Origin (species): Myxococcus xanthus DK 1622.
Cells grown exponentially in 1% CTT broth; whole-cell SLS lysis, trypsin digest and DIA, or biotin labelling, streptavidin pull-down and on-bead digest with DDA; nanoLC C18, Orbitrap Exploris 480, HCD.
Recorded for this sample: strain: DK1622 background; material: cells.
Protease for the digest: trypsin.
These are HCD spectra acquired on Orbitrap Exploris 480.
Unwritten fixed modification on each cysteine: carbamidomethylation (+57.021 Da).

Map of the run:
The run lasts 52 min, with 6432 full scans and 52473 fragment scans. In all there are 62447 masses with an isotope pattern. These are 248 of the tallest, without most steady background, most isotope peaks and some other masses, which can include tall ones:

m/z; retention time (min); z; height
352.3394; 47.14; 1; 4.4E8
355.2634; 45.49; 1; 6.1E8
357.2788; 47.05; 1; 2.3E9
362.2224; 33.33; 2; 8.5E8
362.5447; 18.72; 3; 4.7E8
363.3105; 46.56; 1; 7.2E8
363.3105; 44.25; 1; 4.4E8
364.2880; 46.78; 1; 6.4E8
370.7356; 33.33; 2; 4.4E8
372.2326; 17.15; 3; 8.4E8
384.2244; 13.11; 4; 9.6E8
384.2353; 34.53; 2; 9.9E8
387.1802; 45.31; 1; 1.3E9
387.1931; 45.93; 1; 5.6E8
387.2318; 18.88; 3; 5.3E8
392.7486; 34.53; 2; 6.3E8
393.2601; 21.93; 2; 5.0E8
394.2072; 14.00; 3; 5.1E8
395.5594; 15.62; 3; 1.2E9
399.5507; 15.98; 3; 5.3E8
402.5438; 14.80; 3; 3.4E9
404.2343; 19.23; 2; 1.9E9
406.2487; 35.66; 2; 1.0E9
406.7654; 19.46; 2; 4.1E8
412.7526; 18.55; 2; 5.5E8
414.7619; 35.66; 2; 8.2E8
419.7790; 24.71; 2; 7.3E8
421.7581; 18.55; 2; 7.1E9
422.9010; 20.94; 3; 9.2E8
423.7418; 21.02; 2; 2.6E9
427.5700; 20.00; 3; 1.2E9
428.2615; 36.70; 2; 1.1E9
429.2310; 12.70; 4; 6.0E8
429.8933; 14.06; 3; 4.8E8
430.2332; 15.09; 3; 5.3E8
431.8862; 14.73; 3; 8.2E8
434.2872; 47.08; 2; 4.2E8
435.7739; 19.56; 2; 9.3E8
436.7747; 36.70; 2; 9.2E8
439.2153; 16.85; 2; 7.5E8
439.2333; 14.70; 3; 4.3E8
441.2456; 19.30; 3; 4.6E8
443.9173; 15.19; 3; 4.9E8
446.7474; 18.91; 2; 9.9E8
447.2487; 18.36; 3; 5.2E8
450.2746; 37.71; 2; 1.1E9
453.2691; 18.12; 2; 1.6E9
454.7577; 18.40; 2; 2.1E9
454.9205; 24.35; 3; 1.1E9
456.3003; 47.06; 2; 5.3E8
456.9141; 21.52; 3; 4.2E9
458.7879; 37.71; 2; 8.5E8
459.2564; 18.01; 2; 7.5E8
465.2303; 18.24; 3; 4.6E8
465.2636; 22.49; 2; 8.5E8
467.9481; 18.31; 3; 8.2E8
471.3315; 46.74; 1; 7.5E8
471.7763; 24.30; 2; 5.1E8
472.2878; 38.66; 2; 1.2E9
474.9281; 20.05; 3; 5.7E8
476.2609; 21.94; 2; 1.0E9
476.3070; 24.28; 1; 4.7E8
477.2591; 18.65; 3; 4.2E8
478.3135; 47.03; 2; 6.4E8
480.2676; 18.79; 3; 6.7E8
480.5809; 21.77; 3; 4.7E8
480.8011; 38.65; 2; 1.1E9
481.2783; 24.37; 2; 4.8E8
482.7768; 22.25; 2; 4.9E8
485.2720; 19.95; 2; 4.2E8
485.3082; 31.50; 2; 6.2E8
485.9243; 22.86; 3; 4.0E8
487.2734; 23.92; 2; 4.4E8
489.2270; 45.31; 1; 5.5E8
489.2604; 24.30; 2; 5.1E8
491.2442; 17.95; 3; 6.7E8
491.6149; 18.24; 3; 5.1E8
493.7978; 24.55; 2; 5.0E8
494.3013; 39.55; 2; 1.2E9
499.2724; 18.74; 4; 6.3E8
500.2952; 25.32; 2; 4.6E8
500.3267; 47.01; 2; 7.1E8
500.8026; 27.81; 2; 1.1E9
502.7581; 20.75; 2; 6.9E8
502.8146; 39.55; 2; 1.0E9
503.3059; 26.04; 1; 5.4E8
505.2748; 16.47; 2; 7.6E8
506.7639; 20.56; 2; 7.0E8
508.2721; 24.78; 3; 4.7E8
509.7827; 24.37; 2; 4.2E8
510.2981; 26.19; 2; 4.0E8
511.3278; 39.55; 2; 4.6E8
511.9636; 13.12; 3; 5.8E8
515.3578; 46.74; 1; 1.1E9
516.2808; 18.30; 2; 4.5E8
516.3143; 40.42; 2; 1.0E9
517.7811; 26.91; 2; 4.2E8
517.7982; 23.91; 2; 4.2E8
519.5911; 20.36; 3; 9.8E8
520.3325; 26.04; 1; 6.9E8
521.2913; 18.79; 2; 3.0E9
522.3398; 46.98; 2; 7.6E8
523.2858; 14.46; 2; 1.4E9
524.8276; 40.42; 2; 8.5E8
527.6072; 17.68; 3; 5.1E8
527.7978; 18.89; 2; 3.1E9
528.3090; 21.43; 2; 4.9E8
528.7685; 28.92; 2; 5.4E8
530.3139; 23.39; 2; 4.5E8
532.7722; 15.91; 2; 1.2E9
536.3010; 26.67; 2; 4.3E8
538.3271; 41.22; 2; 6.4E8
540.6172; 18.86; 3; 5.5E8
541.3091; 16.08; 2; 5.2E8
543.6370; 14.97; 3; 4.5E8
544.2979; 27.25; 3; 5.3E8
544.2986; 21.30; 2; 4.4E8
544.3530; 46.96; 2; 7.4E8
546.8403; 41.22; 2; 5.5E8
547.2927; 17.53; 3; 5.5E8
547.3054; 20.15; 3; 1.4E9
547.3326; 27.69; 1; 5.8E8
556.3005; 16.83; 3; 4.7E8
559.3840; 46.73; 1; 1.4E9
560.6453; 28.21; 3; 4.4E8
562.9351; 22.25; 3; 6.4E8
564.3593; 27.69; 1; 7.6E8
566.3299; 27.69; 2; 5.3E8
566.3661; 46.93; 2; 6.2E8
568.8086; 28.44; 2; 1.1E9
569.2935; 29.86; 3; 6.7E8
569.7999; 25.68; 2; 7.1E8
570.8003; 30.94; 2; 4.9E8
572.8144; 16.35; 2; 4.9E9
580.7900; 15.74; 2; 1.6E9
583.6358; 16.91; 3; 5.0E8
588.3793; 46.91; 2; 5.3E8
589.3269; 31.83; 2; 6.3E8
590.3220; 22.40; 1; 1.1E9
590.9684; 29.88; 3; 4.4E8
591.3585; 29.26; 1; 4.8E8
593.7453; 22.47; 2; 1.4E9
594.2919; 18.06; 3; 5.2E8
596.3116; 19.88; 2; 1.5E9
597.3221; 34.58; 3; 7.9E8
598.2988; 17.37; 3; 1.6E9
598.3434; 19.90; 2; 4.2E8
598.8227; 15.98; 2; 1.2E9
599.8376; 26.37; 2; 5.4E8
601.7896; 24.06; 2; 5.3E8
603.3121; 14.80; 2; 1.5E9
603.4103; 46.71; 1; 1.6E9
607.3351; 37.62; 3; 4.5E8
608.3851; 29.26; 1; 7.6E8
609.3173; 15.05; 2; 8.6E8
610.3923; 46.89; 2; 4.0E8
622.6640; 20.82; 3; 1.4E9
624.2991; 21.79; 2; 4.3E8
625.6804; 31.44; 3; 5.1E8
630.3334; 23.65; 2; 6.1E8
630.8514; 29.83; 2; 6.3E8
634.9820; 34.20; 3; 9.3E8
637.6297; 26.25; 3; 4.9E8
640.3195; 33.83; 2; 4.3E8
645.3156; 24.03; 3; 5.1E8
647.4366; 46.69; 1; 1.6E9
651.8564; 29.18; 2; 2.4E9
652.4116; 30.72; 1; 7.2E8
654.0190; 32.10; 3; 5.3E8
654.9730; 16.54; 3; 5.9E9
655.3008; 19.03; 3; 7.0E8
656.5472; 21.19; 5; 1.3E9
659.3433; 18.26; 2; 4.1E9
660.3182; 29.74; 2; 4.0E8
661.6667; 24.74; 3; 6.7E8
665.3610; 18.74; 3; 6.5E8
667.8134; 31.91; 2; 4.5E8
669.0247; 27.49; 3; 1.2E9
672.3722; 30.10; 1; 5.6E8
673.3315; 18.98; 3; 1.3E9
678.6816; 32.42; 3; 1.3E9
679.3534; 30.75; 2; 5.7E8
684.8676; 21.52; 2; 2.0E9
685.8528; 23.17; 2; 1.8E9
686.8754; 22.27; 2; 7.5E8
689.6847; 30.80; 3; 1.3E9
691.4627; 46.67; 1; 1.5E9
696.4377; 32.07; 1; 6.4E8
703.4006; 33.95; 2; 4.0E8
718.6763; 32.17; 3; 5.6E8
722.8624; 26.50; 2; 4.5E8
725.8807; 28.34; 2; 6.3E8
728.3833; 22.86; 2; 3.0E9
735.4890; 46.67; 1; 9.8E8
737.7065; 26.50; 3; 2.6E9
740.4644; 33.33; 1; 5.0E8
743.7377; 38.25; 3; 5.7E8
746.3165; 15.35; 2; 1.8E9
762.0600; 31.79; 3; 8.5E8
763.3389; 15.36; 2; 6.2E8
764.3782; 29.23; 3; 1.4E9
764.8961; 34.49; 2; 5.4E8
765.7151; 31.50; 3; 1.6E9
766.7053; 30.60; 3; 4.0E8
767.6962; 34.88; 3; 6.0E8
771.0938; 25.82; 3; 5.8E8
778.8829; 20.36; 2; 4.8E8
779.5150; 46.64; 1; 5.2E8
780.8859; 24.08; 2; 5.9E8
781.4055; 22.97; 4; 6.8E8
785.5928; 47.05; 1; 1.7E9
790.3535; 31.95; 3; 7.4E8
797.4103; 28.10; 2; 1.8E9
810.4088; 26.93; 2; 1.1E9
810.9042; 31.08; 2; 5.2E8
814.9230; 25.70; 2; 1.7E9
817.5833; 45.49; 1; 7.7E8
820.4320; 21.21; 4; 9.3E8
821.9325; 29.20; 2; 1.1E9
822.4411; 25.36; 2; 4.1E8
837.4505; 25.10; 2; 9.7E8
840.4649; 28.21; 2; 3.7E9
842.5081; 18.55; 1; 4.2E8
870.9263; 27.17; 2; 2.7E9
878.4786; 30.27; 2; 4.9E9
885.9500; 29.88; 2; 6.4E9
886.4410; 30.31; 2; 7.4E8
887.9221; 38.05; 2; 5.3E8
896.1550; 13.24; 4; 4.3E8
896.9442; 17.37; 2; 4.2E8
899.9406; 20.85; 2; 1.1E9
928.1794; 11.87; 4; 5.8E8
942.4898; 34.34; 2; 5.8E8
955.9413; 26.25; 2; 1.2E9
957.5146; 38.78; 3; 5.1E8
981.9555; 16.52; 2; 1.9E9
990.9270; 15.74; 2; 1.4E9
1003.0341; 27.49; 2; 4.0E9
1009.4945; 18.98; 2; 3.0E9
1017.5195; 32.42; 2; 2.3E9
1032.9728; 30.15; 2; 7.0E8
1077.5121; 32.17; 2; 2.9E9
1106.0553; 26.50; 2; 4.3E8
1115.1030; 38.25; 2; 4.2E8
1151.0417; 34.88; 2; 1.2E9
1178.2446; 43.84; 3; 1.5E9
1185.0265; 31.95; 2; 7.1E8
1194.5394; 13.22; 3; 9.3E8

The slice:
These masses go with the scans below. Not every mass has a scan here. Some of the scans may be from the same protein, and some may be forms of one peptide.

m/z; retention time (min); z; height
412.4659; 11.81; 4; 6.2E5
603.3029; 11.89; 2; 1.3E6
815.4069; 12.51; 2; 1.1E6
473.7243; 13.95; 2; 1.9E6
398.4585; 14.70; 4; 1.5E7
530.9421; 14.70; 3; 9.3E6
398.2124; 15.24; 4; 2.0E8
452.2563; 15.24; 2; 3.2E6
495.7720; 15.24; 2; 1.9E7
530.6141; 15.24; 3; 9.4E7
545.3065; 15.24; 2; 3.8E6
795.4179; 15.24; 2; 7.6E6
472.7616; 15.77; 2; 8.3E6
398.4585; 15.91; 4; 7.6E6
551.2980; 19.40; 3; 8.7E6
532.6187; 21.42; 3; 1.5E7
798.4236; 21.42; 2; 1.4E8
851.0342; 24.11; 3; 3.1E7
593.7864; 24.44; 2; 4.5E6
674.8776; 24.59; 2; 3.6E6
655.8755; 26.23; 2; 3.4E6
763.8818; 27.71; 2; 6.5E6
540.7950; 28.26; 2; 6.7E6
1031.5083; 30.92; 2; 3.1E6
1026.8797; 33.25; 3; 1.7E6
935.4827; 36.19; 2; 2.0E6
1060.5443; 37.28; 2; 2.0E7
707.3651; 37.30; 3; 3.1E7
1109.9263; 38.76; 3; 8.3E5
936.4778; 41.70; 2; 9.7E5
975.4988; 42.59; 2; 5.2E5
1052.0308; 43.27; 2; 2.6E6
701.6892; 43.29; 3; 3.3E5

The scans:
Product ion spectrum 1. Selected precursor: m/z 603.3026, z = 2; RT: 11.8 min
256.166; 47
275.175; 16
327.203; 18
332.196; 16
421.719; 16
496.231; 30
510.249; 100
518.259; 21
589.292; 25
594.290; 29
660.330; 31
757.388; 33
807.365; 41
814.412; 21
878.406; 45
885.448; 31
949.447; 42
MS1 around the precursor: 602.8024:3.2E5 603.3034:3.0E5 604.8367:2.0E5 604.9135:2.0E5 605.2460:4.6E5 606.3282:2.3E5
Plausible peptides: unknown

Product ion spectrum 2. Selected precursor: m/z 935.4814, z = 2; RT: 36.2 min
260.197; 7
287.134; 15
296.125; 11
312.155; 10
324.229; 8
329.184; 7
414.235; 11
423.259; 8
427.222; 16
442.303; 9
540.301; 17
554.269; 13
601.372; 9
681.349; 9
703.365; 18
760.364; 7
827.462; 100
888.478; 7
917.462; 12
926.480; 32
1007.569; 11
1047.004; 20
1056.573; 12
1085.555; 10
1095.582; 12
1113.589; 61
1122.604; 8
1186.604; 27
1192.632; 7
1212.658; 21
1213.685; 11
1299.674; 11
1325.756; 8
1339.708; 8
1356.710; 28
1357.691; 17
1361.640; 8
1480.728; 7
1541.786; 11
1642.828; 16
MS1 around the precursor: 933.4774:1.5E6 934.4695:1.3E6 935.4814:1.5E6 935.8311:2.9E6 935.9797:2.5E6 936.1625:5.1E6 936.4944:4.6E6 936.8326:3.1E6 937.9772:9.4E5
Plausible peptides:
1. QVTGQGLTDTDFLAYLK, probability 99%
From: Metal-dependent carboxypeptidase (MXAN_5988, Q1CZQ0)
Fragment assignments: precursor-H2O++ (926.48) | y12+ (1356.71) | y10+ (1186.60) | y15+ (1642.83) | int. TGQ (287.13) | y14+ (1541.79) | y11+ (1299.67) | y9+ (1085.56) | b3-NH3+ (312.16) | y3+ (423.26) | b3+ (329.18) | y2+ (260.20)
Another precursor seems to contribute: DTPILYLQNTTGYLVGTQPEQGGIVK [z=3] - b4+ (427.22) | b5+ (540.30) | y6+ (601.37) | b6+ (703.37) | y8+ (827.46) | y10+ (1056.57) | y11+ (1113.59) | y12+ (1212.66) | b13+ (1480.73)

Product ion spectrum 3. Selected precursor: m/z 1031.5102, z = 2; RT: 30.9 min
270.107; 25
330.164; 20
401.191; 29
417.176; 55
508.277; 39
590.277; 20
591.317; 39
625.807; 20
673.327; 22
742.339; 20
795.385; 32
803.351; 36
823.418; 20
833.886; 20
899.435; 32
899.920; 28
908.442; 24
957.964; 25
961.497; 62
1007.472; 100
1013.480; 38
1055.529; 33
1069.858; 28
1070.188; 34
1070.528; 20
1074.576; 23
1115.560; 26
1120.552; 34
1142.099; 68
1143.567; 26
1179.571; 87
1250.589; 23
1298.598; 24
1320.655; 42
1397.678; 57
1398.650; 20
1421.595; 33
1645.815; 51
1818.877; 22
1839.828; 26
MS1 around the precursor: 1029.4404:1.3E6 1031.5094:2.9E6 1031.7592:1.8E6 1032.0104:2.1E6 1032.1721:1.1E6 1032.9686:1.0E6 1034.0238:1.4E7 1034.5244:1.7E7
Plausible peptides:
1. FPGDPEVSLLPDGTEPTYK, probability 90%
From: Uncharacterized protein (MXAN_1612, Q1DBV9)
Fragment assignments: y9+ (1007.47) | b4+ (417.18) | y15+ (1645.82) | y12+ (1320.66) | y4+ (508.28) | y10+ (1120.55) | b10+ (1055.53) | y7+ (795.39) | y18++ (957.96) | int. PGD (270.11) | b7+ (742.34) | y15++ (823.42)

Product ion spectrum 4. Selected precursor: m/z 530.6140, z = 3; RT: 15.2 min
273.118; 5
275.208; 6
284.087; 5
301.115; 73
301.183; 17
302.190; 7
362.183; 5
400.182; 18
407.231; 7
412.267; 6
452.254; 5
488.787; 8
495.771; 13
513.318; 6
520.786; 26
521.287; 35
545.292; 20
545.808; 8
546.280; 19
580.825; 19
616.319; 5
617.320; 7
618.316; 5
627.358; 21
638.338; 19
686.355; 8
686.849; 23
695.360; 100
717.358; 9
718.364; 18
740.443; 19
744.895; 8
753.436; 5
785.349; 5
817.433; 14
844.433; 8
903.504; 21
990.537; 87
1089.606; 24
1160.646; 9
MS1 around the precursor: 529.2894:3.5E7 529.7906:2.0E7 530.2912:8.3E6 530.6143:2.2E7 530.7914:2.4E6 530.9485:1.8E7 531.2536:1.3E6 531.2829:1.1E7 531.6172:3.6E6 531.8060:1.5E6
Plausible peptides:
1. TVNDAVSYINTHKK, probability 99%
From: Acyl carrier protein (acpP, Q1D342)
Fragment assignments: y12++ (695.36) | y8+ (990.54) | int. NDA (301.12) | y9+ (1089.61) | y12-NH3++ (686.85) | y5+ (627.36) | y7+ (903.50) | y10++ (580.83) | y11++ (638.34) | y6+ (740.44) | int. VNDA (400.18) | y8++ (495.77) | y10+ (1160.65) | y13++ (744.90) | y12-H2O++ (686.36) | y4+ (513.32) | y2+ (275.21) | y3+ (412.27) | y7++ (452.25)

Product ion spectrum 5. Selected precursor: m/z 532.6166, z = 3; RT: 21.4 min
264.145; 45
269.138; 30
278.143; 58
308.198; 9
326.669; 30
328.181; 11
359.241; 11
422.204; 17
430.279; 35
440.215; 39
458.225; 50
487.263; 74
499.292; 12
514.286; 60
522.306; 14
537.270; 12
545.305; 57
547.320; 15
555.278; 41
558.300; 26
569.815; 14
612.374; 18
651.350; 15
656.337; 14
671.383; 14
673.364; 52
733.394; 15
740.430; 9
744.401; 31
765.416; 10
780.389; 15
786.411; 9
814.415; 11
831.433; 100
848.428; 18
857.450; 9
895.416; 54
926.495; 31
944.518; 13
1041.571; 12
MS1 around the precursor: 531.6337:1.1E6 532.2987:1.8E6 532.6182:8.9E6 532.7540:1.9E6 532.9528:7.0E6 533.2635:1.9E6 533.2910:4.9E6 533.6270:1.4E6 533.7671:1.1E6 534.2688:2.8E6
Plausible peptides:
1. PTASTPPISAQDALAR, probability 99%
From: Carbonic anhydrase (MXAN_0617, Q1DEN8)
Fragment assignments: y8+ (831.43) | y5+ (545.31) | y6+ (673.36) | b5+ (458.23) | b6+ (555.28) | b5-H2O+ (440.22) | y4+ (430.28) | y7+ (744.40) | y11++ (569.82) | y6-NH3+ (656.34) | y9+ (944.52) | b6-H2O+ (537.27) | y10+ (1041.57) | y3+ (359.24) | y6-H2O++ (328.18) | b8+ (765.42) | int. PPI (308.20)
Another precursor seems to contribute: GIDEEFTVR [z=2] - y4+ (522.31) | y5+ (651.35) | y6+ (780.39) | y7+ (895.42)

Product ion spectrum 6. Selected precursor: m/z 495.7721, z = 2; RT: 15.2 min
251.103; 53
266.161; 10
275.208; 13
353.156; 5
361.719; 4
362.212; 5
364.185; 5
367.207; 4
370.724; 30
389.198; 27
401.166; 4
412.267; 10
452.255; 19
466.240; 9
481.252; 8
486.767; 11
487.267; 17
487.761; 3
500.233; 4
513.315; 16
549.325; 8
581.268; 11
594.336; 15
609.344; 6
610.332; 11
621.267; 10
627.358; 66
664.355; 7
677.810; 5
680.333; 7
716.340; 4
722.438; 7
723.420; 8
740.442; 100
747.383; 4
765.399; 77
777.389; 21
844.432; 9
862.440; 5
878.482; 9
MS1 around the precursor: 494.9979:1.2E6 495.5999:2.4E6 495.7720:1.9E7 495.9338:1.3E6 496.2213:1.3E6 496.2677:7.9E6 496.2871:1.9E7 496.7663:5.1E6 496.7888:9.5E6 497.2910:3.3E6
Compared with scan 4, the neutral mass is about 599.29 Da lighter. The two peak together, so the shorter may have broken off the longer in the ion source. Recurring here: that scan's y2+, y3+, y4+, y5+, y6+ and y7++.
Plausible peptides:
1. SYINTHKK, probability 99%
From: Acyl carrier protein (acpP, Q1D342)
Fragment assignments: y6+ (740.44) | y5+ (627.36) | b2+ (251.10) | y6++ (370.72) | y7++ (452.26) | y4+ (513.32) | y2+ (275.21) | y5-NH3+ (610.33) | precursor-H2O++ (486.77) | y3+ (412.27) | int. HK (266.16) | b7+ (844.43) | int. INTH (466.24) | int. NTHK (481.25) | y6-NH3+ (723.42) | y6-H2O+ (722.44) | y5-H2O+ (609.34) | int. NTH (353.16) | y6-NH3++ (362.21) | b3+ (364.19) | int. THK (367.21) | y6-H2O++ (361.72) | b6+ (716.34)

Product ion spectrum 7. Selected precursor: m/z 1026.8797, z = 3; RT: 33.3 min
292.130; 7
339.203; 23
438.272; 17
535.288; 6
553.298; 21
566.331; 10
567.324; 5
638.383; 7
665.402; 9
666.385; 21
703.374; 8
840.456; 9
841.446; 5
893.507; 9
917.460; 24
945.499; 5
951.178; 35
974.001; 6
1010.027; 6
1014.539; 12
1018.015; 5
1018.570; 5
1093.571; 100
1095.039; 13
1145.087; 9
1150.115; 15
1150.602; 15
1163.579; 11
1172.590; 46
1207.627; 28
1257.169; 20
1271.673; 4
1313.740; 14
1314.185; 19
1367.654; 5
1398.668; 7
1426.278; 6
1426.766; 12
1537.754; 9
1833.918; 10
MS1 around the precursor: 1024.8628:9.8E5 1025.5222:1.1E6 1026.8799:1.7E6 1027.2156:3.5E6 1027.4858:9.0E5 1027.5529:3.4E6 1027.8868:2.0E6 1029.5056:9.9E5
Plausible peptides:
1. GAVPQLVDIPAALPAQEHVPSAVDASGALER, probability 90%
From: General secretory system II protein E, N-terminal domain protein (MXAN_2924, Q1D888)
Fragment assignments: y22++ (1093.57) | y12+ (1172.59) | y28+++ (951.18) | y24++ (1207.63) | y9+ (917.46) | int. PQL (339.20) | int. PQLVDI (666.39) | int. PQLVD (553.30) | y25++ (1257.17) | int. VPQL (438.27) | y23++ (1150.12) | y18+ (1833.92) | b6+ (566.33) | b9+ (893.51) | b7+ (665.40) | y15+ (1537.75) | y7+ (703.37) | y28++ (1426.28) | y19++ (974.00) | b19-NH3++ (945.50) | y13+ (1271.67)

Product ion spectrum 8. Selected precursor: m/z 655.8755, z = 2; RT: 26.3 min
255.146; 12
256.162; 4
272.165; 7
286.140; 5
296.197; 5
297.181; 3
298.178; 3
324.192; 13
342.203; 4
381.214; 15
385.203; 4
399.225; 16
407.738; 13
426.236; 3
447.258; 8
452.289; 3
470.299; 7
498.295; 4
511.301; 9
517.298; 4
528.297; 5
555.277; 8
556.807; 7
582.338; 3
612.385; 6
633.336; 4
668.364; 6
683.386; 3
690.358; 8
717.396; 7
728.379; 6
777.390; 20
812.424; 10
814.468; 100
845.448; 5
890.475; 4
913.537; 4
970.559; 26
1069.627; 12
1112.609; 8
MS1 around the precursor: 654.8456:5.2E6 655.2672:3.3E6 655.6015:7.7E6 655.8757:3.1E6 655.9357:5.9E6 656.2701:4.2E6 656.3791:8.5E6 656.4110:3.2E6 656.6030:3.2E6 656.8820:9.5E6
Plausible peptides:
1. VVGPLQDLQVSR, probability 90%
From: Uncharacterized protein (MXAN_1612, Q1DBV9)
Fragment assignments: y10+ (1112.61) | y6+ (717.40) | y10++ (556.81) | y7+ (845.45) | y9++ (528.30)

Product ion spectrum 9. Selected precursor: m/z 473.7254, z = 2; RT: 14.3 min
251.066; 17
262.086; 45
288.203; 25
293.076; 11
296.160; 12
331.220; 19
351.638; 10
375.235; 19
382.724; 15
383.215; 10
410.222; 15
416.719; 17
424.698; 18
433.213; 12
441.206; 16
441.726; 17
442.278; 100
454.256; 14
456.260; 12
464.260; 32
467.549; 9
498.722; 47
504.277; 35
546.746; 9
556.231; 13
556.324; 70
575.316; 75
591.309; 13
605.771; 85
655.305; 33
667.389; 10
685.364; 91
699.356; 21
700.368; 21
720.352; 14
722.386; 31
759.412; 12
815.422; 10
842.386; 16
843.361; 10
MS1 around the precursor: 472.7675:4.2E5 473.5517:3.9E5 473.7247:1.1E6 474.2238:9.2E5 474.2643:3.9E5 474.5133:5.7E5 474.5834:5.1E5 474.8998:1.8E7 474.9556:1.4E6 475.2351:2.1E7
Plausible peptides:
1. NM[+15.9949]ENPLGR, probability 90%
From: Carbonic anhydrase (MXAN_0617, Q1DEN8)
Fragment assignments: y4+ (442.28) | y6+ (685.36) | y5+ (556.32) | b2+ (262.09) | precursor-CH4SO++ (441.73)
Another precursor seems to contribute: KKEQDAFAESLR [z=3] - y2+ (288.20) | y3+ (375.24) | y4+ (504.28) | y5+ (575.32) | y6+ (722.39)

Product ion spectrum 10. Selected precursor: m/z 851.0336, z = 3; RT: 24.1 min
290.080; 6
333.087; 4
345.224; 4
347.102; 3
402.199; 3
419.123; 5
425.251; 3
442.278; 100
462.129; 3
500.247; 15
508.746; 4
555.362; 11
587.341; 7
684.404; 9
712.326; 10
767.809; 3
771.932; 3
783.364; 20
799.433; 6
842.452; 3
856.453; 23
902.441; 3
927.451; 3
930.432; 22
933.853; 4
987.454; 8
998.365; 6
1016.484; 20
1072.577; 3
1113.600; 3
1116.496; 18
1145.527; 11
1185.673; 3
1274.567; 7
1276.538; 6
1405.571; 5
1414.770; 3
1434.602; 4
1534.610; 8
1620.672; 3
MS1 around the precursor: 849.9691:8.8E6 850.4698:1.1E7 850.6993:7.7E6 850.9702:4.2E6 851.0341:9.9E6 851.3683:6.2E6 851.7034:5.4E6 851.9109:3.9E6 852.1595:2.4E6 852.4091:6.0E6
Plausible peptides: no reliable match

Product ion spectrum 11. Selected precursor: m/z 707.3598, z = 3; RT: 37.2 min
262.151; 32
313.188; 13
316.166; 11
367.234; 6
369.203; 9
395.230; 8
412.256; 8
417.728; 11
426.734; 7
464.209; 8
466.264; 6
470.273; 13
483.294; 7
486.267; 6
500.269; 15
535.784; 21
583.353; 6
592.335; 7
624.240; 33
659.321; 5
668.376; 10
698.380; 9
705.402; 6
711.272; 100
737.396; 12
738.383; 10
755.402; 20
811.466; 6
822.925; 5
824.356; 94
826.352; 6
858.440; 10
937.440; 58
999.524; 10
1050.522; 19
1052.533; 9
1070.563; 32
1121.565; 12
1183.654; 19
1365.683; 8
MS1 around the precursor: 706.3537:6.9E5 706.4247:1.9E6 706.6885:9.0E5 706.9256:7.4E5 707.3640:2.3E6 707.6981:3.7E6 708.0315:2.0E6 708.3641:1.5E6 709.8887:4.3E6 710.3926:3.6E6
Plausible peptides:
1. QALVAGQSPFAIILSCSDSR, probability 90%
From: Carbonic anhydrase (MXAN_0617, Q1DEN8)
Fragment assignments: y6+ (711.27) | y7+ (824.36) | y8+ (937.44) | y5+ (624.24) | y2+ (262.15) | b11+ (1070.56) | b8+ (755.40) | b12+ (1183.65) | y9+ (1050.52) | b3+ (313.19) | y10+ (1121.57) | b8-H2O+ (737.40) | int. PFA (316.17) | b7+ (668.38) | b10+ (999.52) | b8-NH3+ (738.38) | b4+ (412.26) | y4+ (464.21) | b4-NH3+ (395.23) | y12+ (1365.68) | b5+ (483.29) | b5-NH3+ (466.26)

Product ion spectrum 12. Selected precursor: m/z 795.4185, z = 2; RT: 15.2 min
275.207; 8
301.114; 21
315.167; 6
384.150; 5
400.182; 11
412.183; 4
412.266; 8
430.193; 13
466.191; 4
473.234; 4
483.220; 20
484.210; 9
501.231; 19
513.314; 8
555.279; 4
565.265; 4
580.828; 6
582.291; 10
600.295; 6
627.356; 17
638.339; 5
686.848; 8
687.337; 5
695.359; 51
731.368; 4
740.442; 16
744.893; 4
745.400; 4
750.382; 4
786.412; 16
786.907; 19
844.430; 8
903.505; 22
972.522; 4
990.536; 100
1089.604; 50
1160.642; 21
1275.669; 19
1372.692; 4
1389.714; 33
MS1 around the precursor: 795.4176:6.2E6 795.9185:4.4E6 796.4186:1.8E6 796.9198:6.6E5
The same neutral mass as scan 4, in a different charge state and at about the same time. The peaks in common include that scan's y7+, y8+, y9+, y10+, y10++, y11++, y12++ and y13++.
Plausible peptides:
1. TVNDAVSYINTHKK, probability 99%
From: Acyl carrier protein (acpP, Q1D342)
Fragment assignments: y8+ (990.54) | y12++ (695.36) | y9+ (1089.60) | y12+ (1389.71) | y7+ (903.51) | int. NDA (301.11) | y10+ (1160.64) | b5-H2O+ (483.22) | y11+ (1275.67) | precursor-NH3++ (786.91) | b5+ (501.23) | y5+ (627.36) | y6+ (740.44) | precursor-H2O++ (786.41) | b4+ (430.19) | int. VNDA (400.18) | b6-H2O+ (582.29) | y2+ (275.21) | y4+ (513.31) | y3+ (412.27) | y12-NH3++ (686.85) | b3+ (315.17) | y10++ (580.83) | b6+ (600.30) | b7+ (687.34) | y11++ (638.34) | a5+ (473.23) | y12-NH3+ (1372.69) | b4-H2O+ (412.18) | y8-H2O+ (972.52) | y13++ 13C (745.40) | y13++ (744.89)

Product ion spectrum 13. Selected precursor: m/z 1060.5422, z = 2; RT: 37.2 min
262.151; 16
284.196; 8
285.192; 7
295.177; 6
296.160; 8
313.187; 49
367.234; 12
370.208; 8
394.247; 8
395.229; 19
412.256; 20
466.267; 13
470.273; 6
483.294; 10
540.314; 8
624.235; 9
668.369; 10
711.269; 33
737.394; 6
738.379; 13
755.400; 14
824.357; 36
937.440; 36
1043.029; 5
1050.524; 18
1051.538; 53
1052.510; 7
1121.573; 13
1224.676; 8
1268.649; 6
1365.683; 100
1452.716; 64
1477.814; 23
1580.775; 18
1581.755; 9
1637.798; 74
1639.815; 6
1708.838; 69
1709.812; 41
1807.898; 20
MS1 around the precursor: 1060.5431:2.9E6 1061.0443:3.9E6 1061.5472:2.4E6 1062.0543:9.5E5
The same neutral mass as scan 11, in a different charge state and at about the same time. Recurring here: scan 11's b8+, y2+, y5+, y6+, y7+, y8+, y9+ and y12+.
Plausible peptides:
1. QALVAGQSPFAIILSCSDSR, probability 99%
From: Carbonic anhydrase (MXAN_0617, Q1DEN8)
Fragment assignments: y12+ (1365.68) | y15+ (1637.80) | y16+ (1708.84) | y13+ (1452.72) | precursor-H2O++ (1051.54) | b3+ (313.19) | y8+ (937.44) | y7+ (824.36) | y6+ (711.27) | b4+ (412.26) | y17+ (1807.90) | b4-NH3+ (395.23) | y9+ (1050.52) | y14+ (1580.78) | y2+ (262.15) | b8+ (755.40) | b5-NH3+ (466.27) | b8-NH3+ (738.38) | b5+ (483.29) | b7+ (668.37) | y5+ (624.24) | b6+ (540.31) | int. ALV (284.20) | b4-H2O+ (394.25) | b3-NH3+ (296.16) | a3+ (285.19) | b8-H2O+ (737.39) | b3-H2O+ (295.18)

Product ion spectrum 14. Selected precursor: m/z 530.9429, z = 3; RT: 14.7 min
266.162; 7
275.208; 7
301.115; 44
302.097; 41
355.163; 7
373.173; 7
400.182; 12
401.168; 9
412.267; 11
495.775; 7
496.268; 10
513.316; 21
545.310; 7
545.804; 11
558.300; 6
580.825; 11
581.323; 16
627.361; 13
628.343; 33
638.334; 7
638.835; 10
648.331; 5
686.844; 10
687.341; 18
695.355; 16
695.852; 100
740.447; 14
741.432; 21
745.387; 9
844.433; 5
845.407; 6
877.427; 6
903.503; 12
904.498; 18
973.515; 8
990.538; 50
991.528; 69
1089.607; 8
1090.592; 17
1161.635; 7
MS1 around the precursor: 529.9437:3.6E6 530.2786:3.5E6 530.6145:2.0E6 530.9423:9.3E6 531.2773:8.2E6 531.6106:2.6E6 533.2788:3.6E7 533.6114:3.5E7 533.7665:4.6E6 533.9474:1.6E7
Against scan 12, the neutral mass is about 0.98 Da heavier. Shared peaks include scan 12's b7+, y2+, y3+ and y4+. Shifted by that mass: scan 12's y5+ to 628.34, y6+ to 741.43, y7+ to 904.50, y8+ to 991.53, y9+ to 1090.59.
Plausible peptides:
1. TVNDAVSYIN[+0.9840]THKK, probability 95%
From: Acyl carrier protein (acpP, Q1D342)
Fragment assignments: y12++ (695.85) | y8+ (991.53) | int. NDA (301.12) | y5+ (628.34) | y6+ (741.43) | y4+ (513.32) | y7+ (904.50) | b7+ (687.34) | y9+ (1090.59) | y10++ (581.32) | int. VNDA (400.18) | y9++ (545.80) | y3+ (412.27) | y11++ (638.84) | y12-H2O++ (686.84) | y8++ (496.27) | y13++ (745.39) | y8-H2O+ (973.52) | y2+ (275.21) | y10+ (1161.64) | int. HK (266.16) | int. DAVS (373.17)

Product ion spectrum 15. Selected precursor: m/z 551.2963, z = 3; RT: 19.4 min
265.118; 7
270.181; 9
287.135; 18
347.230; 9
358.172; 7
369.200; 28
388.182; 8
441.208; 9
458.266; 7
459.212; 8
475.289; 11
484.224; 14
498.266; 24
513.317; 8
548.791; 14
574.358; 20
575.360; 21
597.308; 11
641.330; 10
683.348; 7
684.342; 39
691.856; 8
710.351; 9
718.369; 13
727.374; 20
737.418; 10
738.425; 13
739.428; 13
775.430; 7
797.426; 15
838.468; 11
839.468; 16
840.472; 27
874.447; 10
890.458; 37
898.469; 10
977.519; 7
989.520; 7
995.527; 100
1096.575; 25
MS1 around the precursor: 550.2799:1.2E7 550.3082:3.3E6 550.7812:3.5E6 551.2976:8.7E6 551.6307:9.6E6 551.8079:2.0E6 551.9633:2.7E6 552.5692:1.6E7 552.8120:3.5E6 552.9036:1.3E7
Plausible peptides:
1. VVATGQTPTLSLDGHR, probability 99%
From: Lipoprotein (MXAN_5737, Q1D0E9)
Fragment assignments: y9+ (995.53) | y6+ (684.34) | y3+ (369.20) | y10+ (1096.58) | y9++ (498.27) | y14++ (727.37) | int. TGQ (287.14) | y7+ (797.43) | y10++ (548.79) | y4+ (484.22) | y14-H2O++ (718.37) | y5+ (597.31) | y12++ (641.33) | y8+ (898.47) | b3+ (270.18) | y13++ (691.86) | int. TGQT (388.18) | y9-H2O+ (977.52) | int. ATGQ (358.17) | y13-NH3++ (683.35)
Another precursor seems to contribute: EMTYVQSLK [z=2] - y3+ (347.23) | y4+ (475.29) | y5+ (574.36) | y6+ (737.42) | y7+ (838.47)

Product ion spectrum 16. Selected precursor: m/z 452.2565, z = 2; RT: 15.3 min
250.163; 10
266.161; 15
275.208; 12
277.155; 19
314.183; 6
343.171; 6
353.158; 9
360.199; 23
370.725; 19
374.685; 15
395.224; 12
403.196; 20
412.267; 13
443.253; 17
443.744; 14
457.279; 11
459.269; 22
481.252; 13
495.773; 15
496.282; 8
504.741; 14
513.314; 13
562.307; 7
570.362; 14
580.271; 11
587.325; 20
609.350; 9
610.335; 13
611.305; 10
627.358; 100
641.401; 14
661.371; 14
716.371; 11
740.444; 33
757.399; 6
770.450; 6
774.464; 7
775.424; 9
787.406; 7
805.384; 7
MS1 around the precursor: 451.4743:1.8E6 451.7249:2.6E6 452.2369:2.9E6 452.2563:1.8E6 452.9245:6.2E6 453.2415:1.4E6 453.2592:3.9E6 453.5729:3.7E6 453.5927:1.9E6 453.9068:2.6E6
Relative to scan 6, this peptide measures about 87.03 Da lighter. The two peak together, so the shorter may have broken off the longer in the ion source. Recurring here: that scan's y2+, y3+, y4+, y5+, y6+ and y6++. Moved by the same mass: scan 6's b3+ to 277.16 (b2+ here), b7+ to 757.40 (b6+ here).
Plausible peptides:
1. YINTHKK, probability 99%
From: Acyl carrier protein (acpP, Q1D342)
Fragment assignments: y5+ (627.36) | y6+ (740.44) | b2+ (277.16) | y6++ (370.73) | precursor-H2O++ (443.25) | int. HK (266.16) | precursor-NH3++ (443.74) | y4+ (513.31) | y5-NH3+ (610.34) | y3+ (412.27) | int. NTHK (481.25) | y2+ (275.21) | y5-H2O+ (609.35) | int. NTH (353.16) | b6+ (757.40) | y5++ (314.18)

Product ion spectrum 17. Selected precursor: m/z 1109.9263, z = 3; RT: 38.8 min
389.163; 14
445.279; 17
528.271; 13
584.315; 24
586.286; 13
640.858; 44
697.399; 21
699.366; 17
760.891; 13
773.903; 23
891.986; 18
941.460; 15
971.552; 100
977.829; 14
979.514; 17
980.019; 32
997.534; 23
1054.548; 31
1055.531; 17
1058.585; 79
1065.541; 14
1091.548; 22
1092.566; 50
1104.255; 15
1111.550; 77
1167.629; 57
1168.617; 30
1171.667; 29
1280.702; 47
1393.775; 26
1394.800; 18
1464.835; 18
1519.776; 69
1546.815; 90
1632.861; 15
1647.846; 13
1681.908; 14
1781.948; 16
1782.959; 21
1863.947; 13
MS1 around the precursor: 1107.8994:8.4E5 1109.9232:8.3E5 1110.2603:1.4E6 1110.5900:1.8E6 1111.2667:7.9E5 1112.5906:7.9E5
Plausible peptides:
1. AGTKPEELDLIIIATDTPDYLSPATASVVQAK, probability 90%
From: 3-oxoacyl-(Acyl-carrier-protein) synthase (MXAN_0215, Q1DFS6)
Fragment assignments: y10+ (971.55) | y15+ (1546.82) | y11+ (1058.59) | b11+ (1167.63) | b12+ (1280.70) | b12++ (640.86) | b10+ (1054.55) | y12+ (1171.67) | b13+ (1393.78) | b6+ (584.32) | y15++ (773.90) | b19++ (997.53) | b13++ (697.40) | b17+ 13C (1782.96) | b14+ (1464.84) | y4+ (445.28) | b17+ (1781.95) | b9+ (941.46) | precursor-NH3+++ (1104.26) | y16+ (1647.85) | y18+ (1863.95)

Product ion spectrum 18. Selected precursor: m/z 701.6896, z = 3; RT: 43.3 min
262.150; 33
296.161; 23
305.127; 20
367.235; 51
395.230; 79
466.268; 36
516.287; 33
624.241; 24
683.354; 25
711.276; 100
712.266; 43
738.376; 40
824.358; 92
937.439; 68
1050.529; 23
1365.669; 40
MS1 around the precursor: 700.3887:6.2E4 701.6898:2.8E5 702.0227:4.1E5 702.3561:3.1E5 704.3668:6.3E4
Relative to scan 11, the neutral mass is about 17.01 Da lighter. Recurring here: that scan's y2+, y5+, y6+, y7+, y8+, y9+ and y12+. Moved by the same mass: that scan's b8+ to 738.38.
Plausible peptides:
1. [-17.0265]-QALVAGQSPFAIILSCSDSR, probability 99%
From: Carbonic anhydrase (MXAN_0617, Q1DEN8)
Fragment assignments: y6+ (711.28) | y7+ (824.36) | b4+ (395.23) | y8+ (937.44) | a4+ (367.24) | y12+ (1365.67) | b8+ (738.38) | b5+ (466.27) | y2+ (262.15) | y12++ (683.35) | y5+ (624.24) | y9+ (1050.53) | b3+ (296.16)

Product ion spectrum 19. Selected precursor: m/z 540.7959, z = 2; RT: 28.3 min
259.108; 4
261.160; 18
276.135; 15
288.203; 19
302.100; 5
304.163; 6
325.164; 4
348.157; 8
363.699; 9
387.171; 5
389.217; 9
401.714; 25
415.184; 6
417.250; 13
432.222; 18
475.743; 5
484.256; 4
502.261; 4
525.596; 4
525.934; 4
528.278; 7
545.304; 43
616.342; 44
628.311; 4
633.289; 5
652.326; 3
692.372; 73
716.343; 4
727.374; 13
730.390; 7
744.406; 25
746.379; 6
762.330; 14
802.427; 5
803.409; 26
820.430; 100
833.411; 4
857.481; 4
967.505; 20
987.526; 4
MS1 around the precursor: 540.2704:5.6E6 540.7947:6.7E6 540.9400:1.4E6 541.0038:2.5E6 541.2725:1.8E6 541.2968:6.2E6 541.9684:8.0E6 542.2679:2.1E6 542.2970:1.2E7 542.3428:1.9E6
Plausible peptides:
1. LFQFQELR, probability 99%
From: General secretory system II protein E, N-terminal domain protein (MXAN_2924, Q1D888)
Fragment assignments: y6+ (820.43) | y5+ (692.37) | y4+ (545.30) | y6-NH3+ (803.41) | y6-H2O++ (401.71) | y7+ (967.51) | y2+ (288.20) | b2+ (261.16) | int. FQ (276.14) | y3+ (417.25) | b3+ (389.22) | y4-NH3+ (528.28) | y6-H2O+ (802.43) | y7-NH3++ (475.74) | y7++ (484.26)
Another precursor seems to contribute: FAELDGEIQALQER [z=3] - y2+ (304.16) | b3+ (348.16) | y3+ (432.22) | y5+ (616.34) | b6+ (633.29) | b7+ (762.33) | y7+ (857.48)

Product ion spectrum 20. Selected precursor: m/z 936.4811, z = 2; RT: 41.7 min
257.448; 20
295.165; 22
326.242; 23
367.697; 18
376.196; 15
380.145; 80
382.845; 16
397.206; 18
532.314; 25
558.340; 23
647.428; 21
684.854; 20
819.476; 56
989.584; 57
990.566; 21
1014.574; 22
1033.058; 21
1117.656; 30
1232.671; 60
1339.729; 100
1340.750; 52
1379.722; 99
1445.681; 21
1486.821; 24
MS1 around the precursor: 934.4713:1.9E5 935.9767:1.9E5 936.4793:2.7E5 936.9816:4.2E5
Plausible peptides:
1. SEYIFDQGLGDLFVIR, probability 90%
From: Carbonic anhydrase (MXAN_0617, Q1DEN8)
Fragment assignments: b3+ (380.15) | y11+ (1232.67) | y9+ (989.58) | y7+ (819.48) | y5+ (647.43)

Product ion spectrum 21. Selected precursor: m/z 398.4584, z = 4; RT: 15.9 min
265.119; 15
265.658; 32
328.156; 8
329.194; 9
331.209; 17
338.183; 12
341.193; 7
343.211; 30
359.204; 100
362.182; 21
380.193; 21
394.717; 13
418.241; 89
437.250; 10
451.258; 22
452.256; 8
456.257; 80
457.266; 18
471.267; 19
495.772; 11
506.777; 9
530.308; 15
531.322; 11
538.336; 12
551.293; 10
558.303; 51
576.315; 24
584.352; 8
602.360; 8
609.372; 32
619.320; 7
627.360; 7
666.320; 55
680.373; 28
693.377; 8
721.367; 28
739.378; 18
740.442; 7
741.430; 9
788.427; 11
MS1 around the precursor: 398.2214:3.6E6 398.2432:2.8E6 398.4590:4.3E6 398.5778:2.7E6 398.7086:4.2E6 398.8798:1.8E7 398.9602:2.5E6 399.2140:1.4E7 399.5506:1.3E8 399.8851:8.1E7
Against scan 4, this peptide measures about 0.98 Da heavier. Recurring here: scan 4's y5+, y6+, y7++ and y8++.
Plausible peptides:
1. TVN[+0.9840]DAVSYINTHKK, probability 75%
From: Acyl carrier protein (acpP, Q1D342), if the peptide is right
Fragment assignments: y8++ (495.77) | y7++ (452.26) | y6+ (740.44) | y5+ (627.36)

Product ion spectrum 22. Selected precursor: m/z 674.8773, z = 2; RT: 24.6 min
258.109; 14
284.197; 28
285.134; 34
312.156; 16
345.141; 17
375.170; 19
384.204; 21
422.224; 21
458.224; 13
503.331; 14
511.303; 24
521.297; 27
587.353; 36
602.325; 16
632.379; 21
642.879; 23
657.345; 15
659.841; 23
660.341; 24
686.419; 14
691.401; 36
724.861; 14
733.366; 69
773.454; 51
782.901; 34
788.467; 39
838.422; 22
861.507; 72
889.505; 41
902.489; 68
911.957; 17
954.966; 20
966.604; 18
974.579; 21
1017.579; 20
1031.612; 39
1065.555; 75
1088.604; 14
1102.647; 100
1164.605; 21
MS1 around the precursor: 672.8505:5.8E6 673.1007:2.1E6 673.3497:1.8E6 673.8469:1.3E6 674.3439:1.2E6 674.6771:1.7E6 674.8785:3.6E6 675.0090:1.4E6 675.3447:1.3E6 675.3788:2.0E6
Plausible peptides:
1. ALVYESVGAQLAK, probability 99%
From: ATP-dependent DNA helicase RecG (BHS09_16665, A0AAE6G0P4)
Fragment assignments: y10+ (1065.56) | y9+ (902.49) | y8+ (773.45) | y6+ (587.35) | b3+ (284.20) | y11+ (1164.61) | y7+ (686.42)

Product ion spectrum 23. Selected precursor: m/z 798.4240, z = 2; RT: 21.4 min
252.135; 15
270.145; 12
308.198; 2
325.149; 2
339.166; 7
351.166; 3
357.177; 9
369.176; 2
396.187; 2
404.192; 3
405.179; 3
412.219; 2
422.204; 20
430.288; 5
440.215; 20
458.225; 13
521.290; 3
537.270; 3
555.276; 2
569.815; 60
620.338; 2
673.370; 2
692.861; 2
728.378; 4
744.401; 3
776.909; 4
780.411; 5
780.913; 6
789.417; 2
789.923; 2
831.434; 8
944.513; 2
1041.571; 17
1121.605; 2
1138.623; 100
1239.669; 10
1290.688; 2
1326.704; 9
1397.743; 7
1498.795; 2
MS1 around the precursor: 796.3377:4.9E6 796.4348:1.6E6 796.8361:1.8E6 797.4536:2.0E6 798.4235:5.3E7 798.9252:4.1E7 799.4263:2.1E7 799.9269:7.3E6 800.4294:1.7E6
Same neutral mass as scan 5, at another charge and at about the same time. Shared peaks include that scan's b5+, b6+, y6+, y7+, y8+, y9+, y10+ and y11++.
Plausible peptides:
1. PTASTPPISAQDALAR, probability 99%
From: Carbonic anhydrase (MXAN_0617, Q1DEN8)
Fragment assignments: y11+ (1138.62) | y11++ (569.82) | b5-H2O+ (440.22) | y10+ (1041.57) | b3-H2O+ (252.14) | b5+ (458.23) | b3+ (270.15) | y12+ (1239.67) | y13+ (1326.70) | b4+ (357.18) | y8+ (831.43) | y14+ (1397.74) | b4-H2O+ (339.17) | y10++ (521.29) | y7+ (744.40) | b6-H2O+ (537.27) | precursor-H2O++ 13C (789.92) | b6+ (555.28) | y11-NH3+ (1121.61) | precursor-H2O++ (789.42) | y12++ (620.34) | y9+ (944.51) | y6+ (673.37) | y15+ (1498.80) | int. PPI (308.20)

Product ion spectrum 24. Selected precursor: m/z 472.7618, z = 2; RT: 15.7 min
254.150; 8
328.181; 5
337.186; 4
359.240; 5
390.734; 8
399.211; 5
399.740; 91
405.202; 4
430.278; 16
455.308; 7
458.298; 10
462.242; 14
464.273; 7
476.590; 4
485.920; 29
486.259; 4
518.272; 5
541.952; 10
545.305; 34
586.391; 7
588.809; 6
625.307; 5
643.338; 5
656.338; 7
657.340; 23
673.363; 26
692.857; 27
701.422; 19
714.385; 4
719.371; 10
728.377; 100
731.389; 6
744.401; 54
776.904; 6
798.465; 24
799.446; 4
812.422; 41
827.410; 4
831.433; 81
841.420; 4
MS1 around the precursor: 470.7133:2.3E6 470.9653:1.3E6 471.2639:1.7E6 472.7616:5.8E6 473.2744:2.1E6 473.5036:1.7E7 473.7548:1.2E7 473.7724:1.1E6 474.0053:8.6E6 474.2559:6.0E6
Compared with scan 5, the neutral mass is about 651.32 Da lighter. The peaks in common include that scan's y3+, y4+, y5+, y6+, y7+ and y8+.
Plausible peptides:
1. ISAQDALAR, probability 99%
From: Carbonic anhydrase (MXAN_0617, Q1DEN8)
Fragment assignments: y8+ (831.43) | y7+ (744.40) | y5+ (545.31) | y6+ (673.36) | y4+ (430.28) | b3-H2O+ (254.15) | y6-NH3+ (656.34) | y3+ (359.24) | y6-H2O++ (328.18) | y6++ (337.19)

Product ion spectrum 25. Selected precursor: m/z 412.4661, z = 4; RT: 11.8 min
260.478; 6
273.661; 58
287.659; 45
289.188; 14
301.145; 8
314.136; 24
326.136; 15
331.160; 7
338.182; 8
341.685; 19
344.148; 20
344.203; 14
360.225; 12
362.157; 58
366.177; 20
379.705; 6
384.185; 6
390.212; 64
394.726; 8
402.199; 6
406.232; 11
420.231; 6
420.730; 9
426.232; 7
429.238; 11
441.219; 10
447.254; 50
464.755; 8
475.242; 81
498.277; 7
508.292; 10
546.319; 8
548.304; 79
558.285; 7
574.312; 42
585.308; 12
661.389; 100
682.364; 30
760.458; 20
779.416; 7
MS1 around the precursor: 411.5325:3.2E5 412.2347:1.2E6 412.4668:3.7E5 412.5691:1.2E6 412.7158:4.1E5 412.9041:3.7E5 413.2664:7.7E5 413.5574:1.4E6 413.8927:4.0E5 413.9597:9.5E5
Plausible peptides:
1. GAKPPGMTGAPPSSVHR, probability 90%
From: General secretory system II protein E, N-terminal domain protein (MXAN_2924, Q1D888)
Fragment assignments: y7++ (390.21) | y6+ (682.36) | y6++ (341.69) | y5+ (585.31) | b6+ (508.29) | y7+ (779.42) | y4+ (498.28) | y7+++ (260.48)
Another precursor seems to contribute: HSHLVLTSAAAK [z=3] - y3+ (289.19) | y4+ (360.23) | b3+ (362.16) | y5+ (447.25) | b4+ (475.24) | y6+ (548.30) | b5+ (574.31) | y7+ (661.39) | y8+ (760.46)

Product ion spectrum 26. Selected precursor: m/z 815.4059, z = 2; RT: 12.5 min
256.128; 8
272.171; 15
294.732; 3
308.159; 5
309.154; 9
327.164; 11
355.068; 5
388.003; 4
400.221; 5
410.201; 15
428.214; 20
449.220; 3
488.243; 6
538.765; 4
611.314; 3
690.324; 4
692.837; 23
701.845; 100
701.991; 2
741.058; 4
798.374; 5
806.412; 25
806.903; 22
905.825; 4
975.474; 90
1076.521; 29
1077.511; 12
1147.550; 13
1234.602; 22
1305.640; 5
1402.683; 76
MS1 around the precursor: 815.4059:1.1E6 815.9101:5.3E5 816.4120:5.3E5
Plausible peptides:
1. QVPASATPTSTSTEPR, probability 90%
From: Lipoprotein (MXAN_5737, Q1D0E9)
Fragment assignments: y14++ (701.85) | y9+ (975.47) | y14+ (1402.68) | y10+ (1076.52) | precursor-H2O++ (806.41) | y14-H2O++ (692.84) | y12+ (1234.60) | precursor-NH3++ (806.90) | int. PASAT (428.21) | y2+ (272.17) | y11+ (1147.55) | int. PAS (256.13) | y9++ (488.24) | b3-NH3+ (308.16) | y13+ (1305.64) | y10++ (538.77)

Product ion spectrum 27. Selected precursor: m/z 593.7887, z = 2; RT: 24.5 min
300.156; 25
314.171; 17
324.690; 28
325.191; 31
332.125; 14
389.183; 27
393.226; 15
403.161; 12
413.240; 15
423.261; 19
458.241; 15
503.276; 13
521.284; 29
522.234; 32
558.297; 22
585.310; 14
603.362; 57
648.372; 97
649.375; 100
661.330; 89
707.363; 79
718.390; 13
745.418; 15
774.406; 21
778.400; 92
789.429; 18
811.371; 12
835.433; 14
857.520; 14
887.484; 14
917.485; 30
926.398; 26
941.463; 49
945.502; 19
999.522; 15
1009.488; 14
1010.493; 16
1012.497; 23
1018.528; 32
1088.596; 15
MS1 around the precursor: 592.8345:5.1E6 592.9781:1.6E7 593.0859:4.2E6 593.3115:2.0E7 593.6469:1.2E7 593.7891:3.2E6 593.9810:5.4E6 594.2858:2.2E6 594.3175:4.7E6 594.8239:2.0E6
Plausible peptides: unassigned

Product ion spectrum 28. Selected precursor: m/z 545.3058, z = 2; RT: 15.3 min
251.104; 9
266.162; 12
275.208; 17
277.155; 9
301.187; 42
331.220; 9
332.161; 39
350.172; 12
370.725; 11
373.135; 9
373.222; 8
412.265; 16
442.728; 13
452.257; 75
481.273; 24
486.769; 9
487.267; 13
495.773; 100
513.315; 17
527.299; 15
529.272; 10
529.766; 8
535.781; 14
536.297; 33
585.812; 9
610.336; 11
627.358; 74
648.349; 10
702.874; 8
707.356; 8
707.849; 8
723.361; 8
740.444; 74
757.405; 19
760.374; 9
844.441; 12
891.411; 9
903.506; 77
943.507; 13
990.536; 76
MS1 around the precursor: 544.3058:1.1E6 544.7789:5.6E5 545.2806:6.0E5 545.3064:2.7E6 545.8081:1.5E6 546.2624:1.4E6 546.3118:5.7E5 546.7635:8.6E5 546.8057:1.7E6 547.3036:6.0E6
Relative to scan 6, this peptide measures about 99.07 Da heavier. The two peak together, so the shorter may have broken off the longer in the ion source. The peaks in common include scan 6's y2+, y3+, y4+, y5+, y6+, y6++ and y7++. Shifted by that mass: that scan's b2+ to 350.17 (b3+ here), b7+ to 943.51 (b8+ here).
Plausible peptides:
1. VSYINTHKK, probability 99%
From: Acyl carrier protein (acpP, Q1D342)
Fragment assignments: y8++ (495.77) | y7+ (903.51) | y8+ (990.54) | y7++ (452.26) | y5+ (627.36) | y6+ (740.44) | b3-H2O+ (332.16) | precursor-H2O++ (536.30) | y2+ (275.21) | y4+ (513.32) | y3+ (412.27) | b8+ (943.51) | b3+ (350.17) | int. HK (266.16) | y5-NH3+ (610.34) | y6++ (370.73) | int. SY (251.10) | y8-H2O++ (486.77) | int. YI (277.16)

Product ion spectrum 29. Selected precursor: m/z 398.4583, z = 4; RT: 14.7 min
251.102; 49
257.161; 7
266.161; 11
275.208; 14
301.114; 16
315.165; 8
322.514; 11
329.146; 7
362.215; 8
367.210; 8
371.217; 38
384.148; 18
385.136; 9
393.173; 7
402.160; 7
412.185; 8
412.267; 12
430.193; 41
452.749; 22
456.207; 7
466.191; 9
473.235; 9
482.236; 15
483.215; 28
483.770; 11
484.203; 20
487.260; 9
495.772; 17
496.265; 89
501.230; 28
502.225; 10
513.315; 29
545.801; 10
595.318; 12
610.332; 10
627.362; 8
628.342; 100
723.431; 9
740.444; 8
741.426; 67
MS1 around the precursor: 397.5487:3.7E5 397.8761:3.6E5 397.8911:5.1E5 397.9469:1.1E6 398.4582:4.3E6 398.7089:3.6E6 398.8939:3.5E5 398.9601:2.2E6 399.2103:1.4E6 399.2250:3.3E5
Same neutral mass as scan 14, in a different charge state and at about the same time. The peaks in common include scan 14's y2+, y3+, y4+, y5+, y6+, y8++ and y9++.
Plausible peptides:
1. TVNDAVSYIN[+0.9840]THKK, probability 99%
From: Acyl carrier protein (acpP, Q1D342)
Fragment assignments: y5+ (628.34) | y8++ (496.27) | y6+ (741.43) | int. SY (251.10) | b4+ (430.19) | y6++ (371.22) | y4+ (513.32) | b5+ (501.23) | y7++ (452.75) | b5-NH3+ (484.20) | int. NDA (301.11) | b13+++ (482.24) | y2+ (275.21) | y3+ (412.27) | int. HK (266.16) | y9++ (545.80) | y5-H2O+ (610.33) | a5+ (473.24) | y8-H2O++ (487.26) | int. THK (367.21) | b4-H2O+ (412.19) | b3+ (315.17) | y6-H2O++ (362.22) | int. VND (329.15) | y4++ (257.16)

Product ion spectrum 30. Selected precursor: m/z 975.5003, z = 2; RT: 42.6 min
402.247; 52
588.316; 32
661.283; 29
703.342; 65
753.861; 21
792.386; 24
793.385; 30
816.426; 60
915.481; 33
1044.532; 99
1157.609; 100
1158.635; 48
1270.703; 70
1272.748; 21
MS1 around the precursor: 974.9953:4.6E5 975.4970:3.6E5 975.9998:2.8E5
Plausible peptides:
1. SLDDTFLIEVLDADGAVR via the M+1 peak, probability 90%
From: Uncharacterized protein (MXAN_1612, Q1DBV9)
Fragment assignments: y11+ (1157.61) | y10+ (1044.53) | y12+ (1270.70) | y7+ (703.34) | y8+ (816.43) | y4+ (402.25) | y9+ (915.48) | y6+ (588.32) | b7+ 13C (793.39) | b6-H2O+ (661.28) | b7+ (792.39)

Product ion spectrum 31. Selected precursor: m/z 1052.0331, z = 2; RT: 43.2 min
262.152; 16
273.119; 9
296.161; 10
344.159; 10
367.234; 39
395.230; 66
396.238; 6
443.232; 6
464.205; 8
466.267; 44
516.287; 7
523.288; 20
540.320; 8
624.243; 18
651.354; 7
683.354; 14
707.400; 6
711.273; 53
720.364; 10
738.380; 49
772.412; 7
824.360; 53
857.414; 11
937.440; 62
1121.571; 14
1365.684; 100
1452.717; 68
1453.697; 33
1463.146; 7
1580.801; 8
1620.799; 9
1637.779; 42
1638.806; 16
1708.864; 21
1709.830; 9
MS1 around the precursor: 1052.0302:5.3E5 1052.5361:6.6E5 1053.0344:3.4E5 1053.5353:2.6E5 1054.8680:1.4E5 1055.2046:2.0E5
The same neutral mass as scan 18, in a different charge state and at about the same time. Recurring here: that scan's b8+, y2+, y5+, y6+, y7+, y8+, y12+ and y12++.
Plausible peptides:
1. [-17.0265]-QALVAGQSPFAIILSCSDSR, probability 99%
From: Carbonic anhydrase (MXAN_0617, Q1DEN8)
Fragment assignments: y12+ (1365.68) | y13+ (1452.72) | b4+ (395.23) | y8+ (937.44) | y6+ (711.27) | y7+ (824.36) | b8+ (738.38) | b5+ (466.27) | y15+ (1637.78) | a4+ (367.23) | b6+ (523.29) | y5+ (624.24) | y2+ (262.15) | y10+ (1121.57) | y12++ (683.35) | int. AGQS (344.16) | b8-H2O+ (720.36) | b3+ (296.16) | int. GQS (273.12) | y4+ (464.21) | b7+ (651.35)

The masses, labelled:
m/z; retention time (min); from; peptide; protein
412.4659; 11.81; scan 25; GAKPPGMTGAPPSSVHR; General secretory system II protein E, N-terminal domain protein (Q1D888)
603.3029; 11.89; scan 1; unassigned; -
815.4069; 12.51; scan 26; QVPASATPTSTSTEPR; Lipoprotein (Q1D0E9)
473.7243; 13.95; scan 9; NM[+15.9949]ENPLGR; Carbonic anhydrase (Q1DEN8)
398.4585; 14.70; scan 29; TVNDAVSYIN[+0.9840]THKK; acpP
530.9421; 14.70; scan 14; TVNDAVSYIN[+0.9840]THKK; acpP
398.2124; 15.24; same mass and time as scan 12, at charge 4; TVNDAVSYINTHKK; acpP
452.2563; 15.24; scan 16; YINTHKK; acpP
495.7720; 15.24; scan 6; SYINTHKK; acpP
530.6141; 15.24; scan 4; TVNDAVSYINTHKK; acpP
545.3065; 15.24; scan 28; VSYINTHKK; acpP
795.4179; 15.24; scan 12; TVNDAVSYINTHKK; acpP
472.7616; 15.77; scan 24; ISAQDALAR; Carbonic anhydrase (Q1DEN8)
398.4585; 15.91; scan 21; TVN[+0.9840]DAVSYINTHKK (uncertain); acpP, if the peptide is right
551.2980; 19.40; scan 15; VVATGQTPTLSLDGHR; Lipoprotein (Q1D0E9)
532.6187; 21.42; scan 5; PTASTPPISAQDALAR; Carbonic anhydrase (Q1DEN8)
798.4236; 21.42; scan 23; PTASTPPISAQDALAR; Carbonic anhydrase (Q1DEN8)
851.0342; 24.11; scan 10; unassigned; -
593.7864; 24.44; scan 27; unassigned; -
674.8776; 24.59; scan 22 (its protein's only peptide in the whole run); ALVYESVGAQLAK; ATP-dependent DNA helicase RecG (A0AAE6G0P4) (rests on one peptide)
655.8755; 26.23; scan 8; VVGPLQDLQVSR; Uncharacterized protein (Q1DBV9)
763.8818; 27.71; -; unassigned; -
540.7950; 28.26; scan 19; LFQFQELR; General secretory system II protein E, N-terminal domain protein (Q1D888)
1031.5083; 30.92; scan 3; FPGDPEVSLLPDGTEPTYK; Uncharacterized protein (Q1DBV9)
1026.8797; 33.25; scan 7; GAVPQLVDIPAALPAQEHVPSAVDASGALER; General secretory system II protein E, N-terminal domain protein (Q1D888)
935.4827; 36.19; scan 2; QVTGQGLTDTDFLAYLK; Metal-dependent carboxypeptidase (Q1CZQ0)
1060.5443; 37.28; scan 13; QALVAGQSPFAIILSCSDSR; Carbonic anhydrase (Q1DEN8)
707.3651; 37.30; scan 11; QALVAGQSPFAIILSCSDSR; Carbonic anhydrase (Q1DEN8)
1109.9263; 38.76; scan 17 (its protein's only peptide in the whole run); AGTKPEELDLIIIATDTPDYLSPATASVVQAK; 3-oxoacyl-(Acyl-carrier-protein) synthase (Q1DFS6) (rests on one peptide)
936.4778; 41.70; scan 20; SEYIFDQGLGDLFVIR; Carbonic anhydrase (Q1DEN8)
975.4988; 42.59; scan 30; SLDDTFLIEVLDADGAVR via the M+1 peak; Uncharacterized protein (Q1DBV9)
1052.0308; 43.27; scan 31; [-17.0265]-QALVAGQSPFAIILSCSDSR; Carbonic anhydrase (Q1DEN8)
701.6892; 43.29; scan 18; [-17.0265]-QALVAGQSPFAIILSCSDSR; Carbonic anhydrase (Q1DEN8)

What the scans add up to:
- Scans 3, 8 and 30: 3 peptides of Uncharacterized protein (MXAN_1612, Q1DBV9). These scans cover residues 191-208, 242-260 and 414-425 of its 641 residues.
- Scans 4, 6, 12, 14, 16, 28 and 29: 4 peptides of Acyl carrier protein (acpP, Q1D342). These scans cover residues 67-80 of its 80 residues. Scan 21 may belong here too.
- Scans 5, 9, 11, 13, 18, 20, 23, 24 and 31: 5 peptides of Carbonic anhydrase (MXAN_0617, Q1DEN8). These scans cover residues 2-17, 31-38, 42-61 and 64-79 of its 213 residues.
- Scans 7, 19 and 25: 3 peptides of General secretory system II protein E, N-terminal domain protein (MXAN_2924, Q1D888). These scans cover residues 132-139, 841-857 and 1201-1231 of its 2136 residues.
- Scans 15 and 26: 2 peptides of Lipoprotein (MXAN_5737, Q1D0E9). These scans cover residues 20-35 and 71-86 of its 198 residues.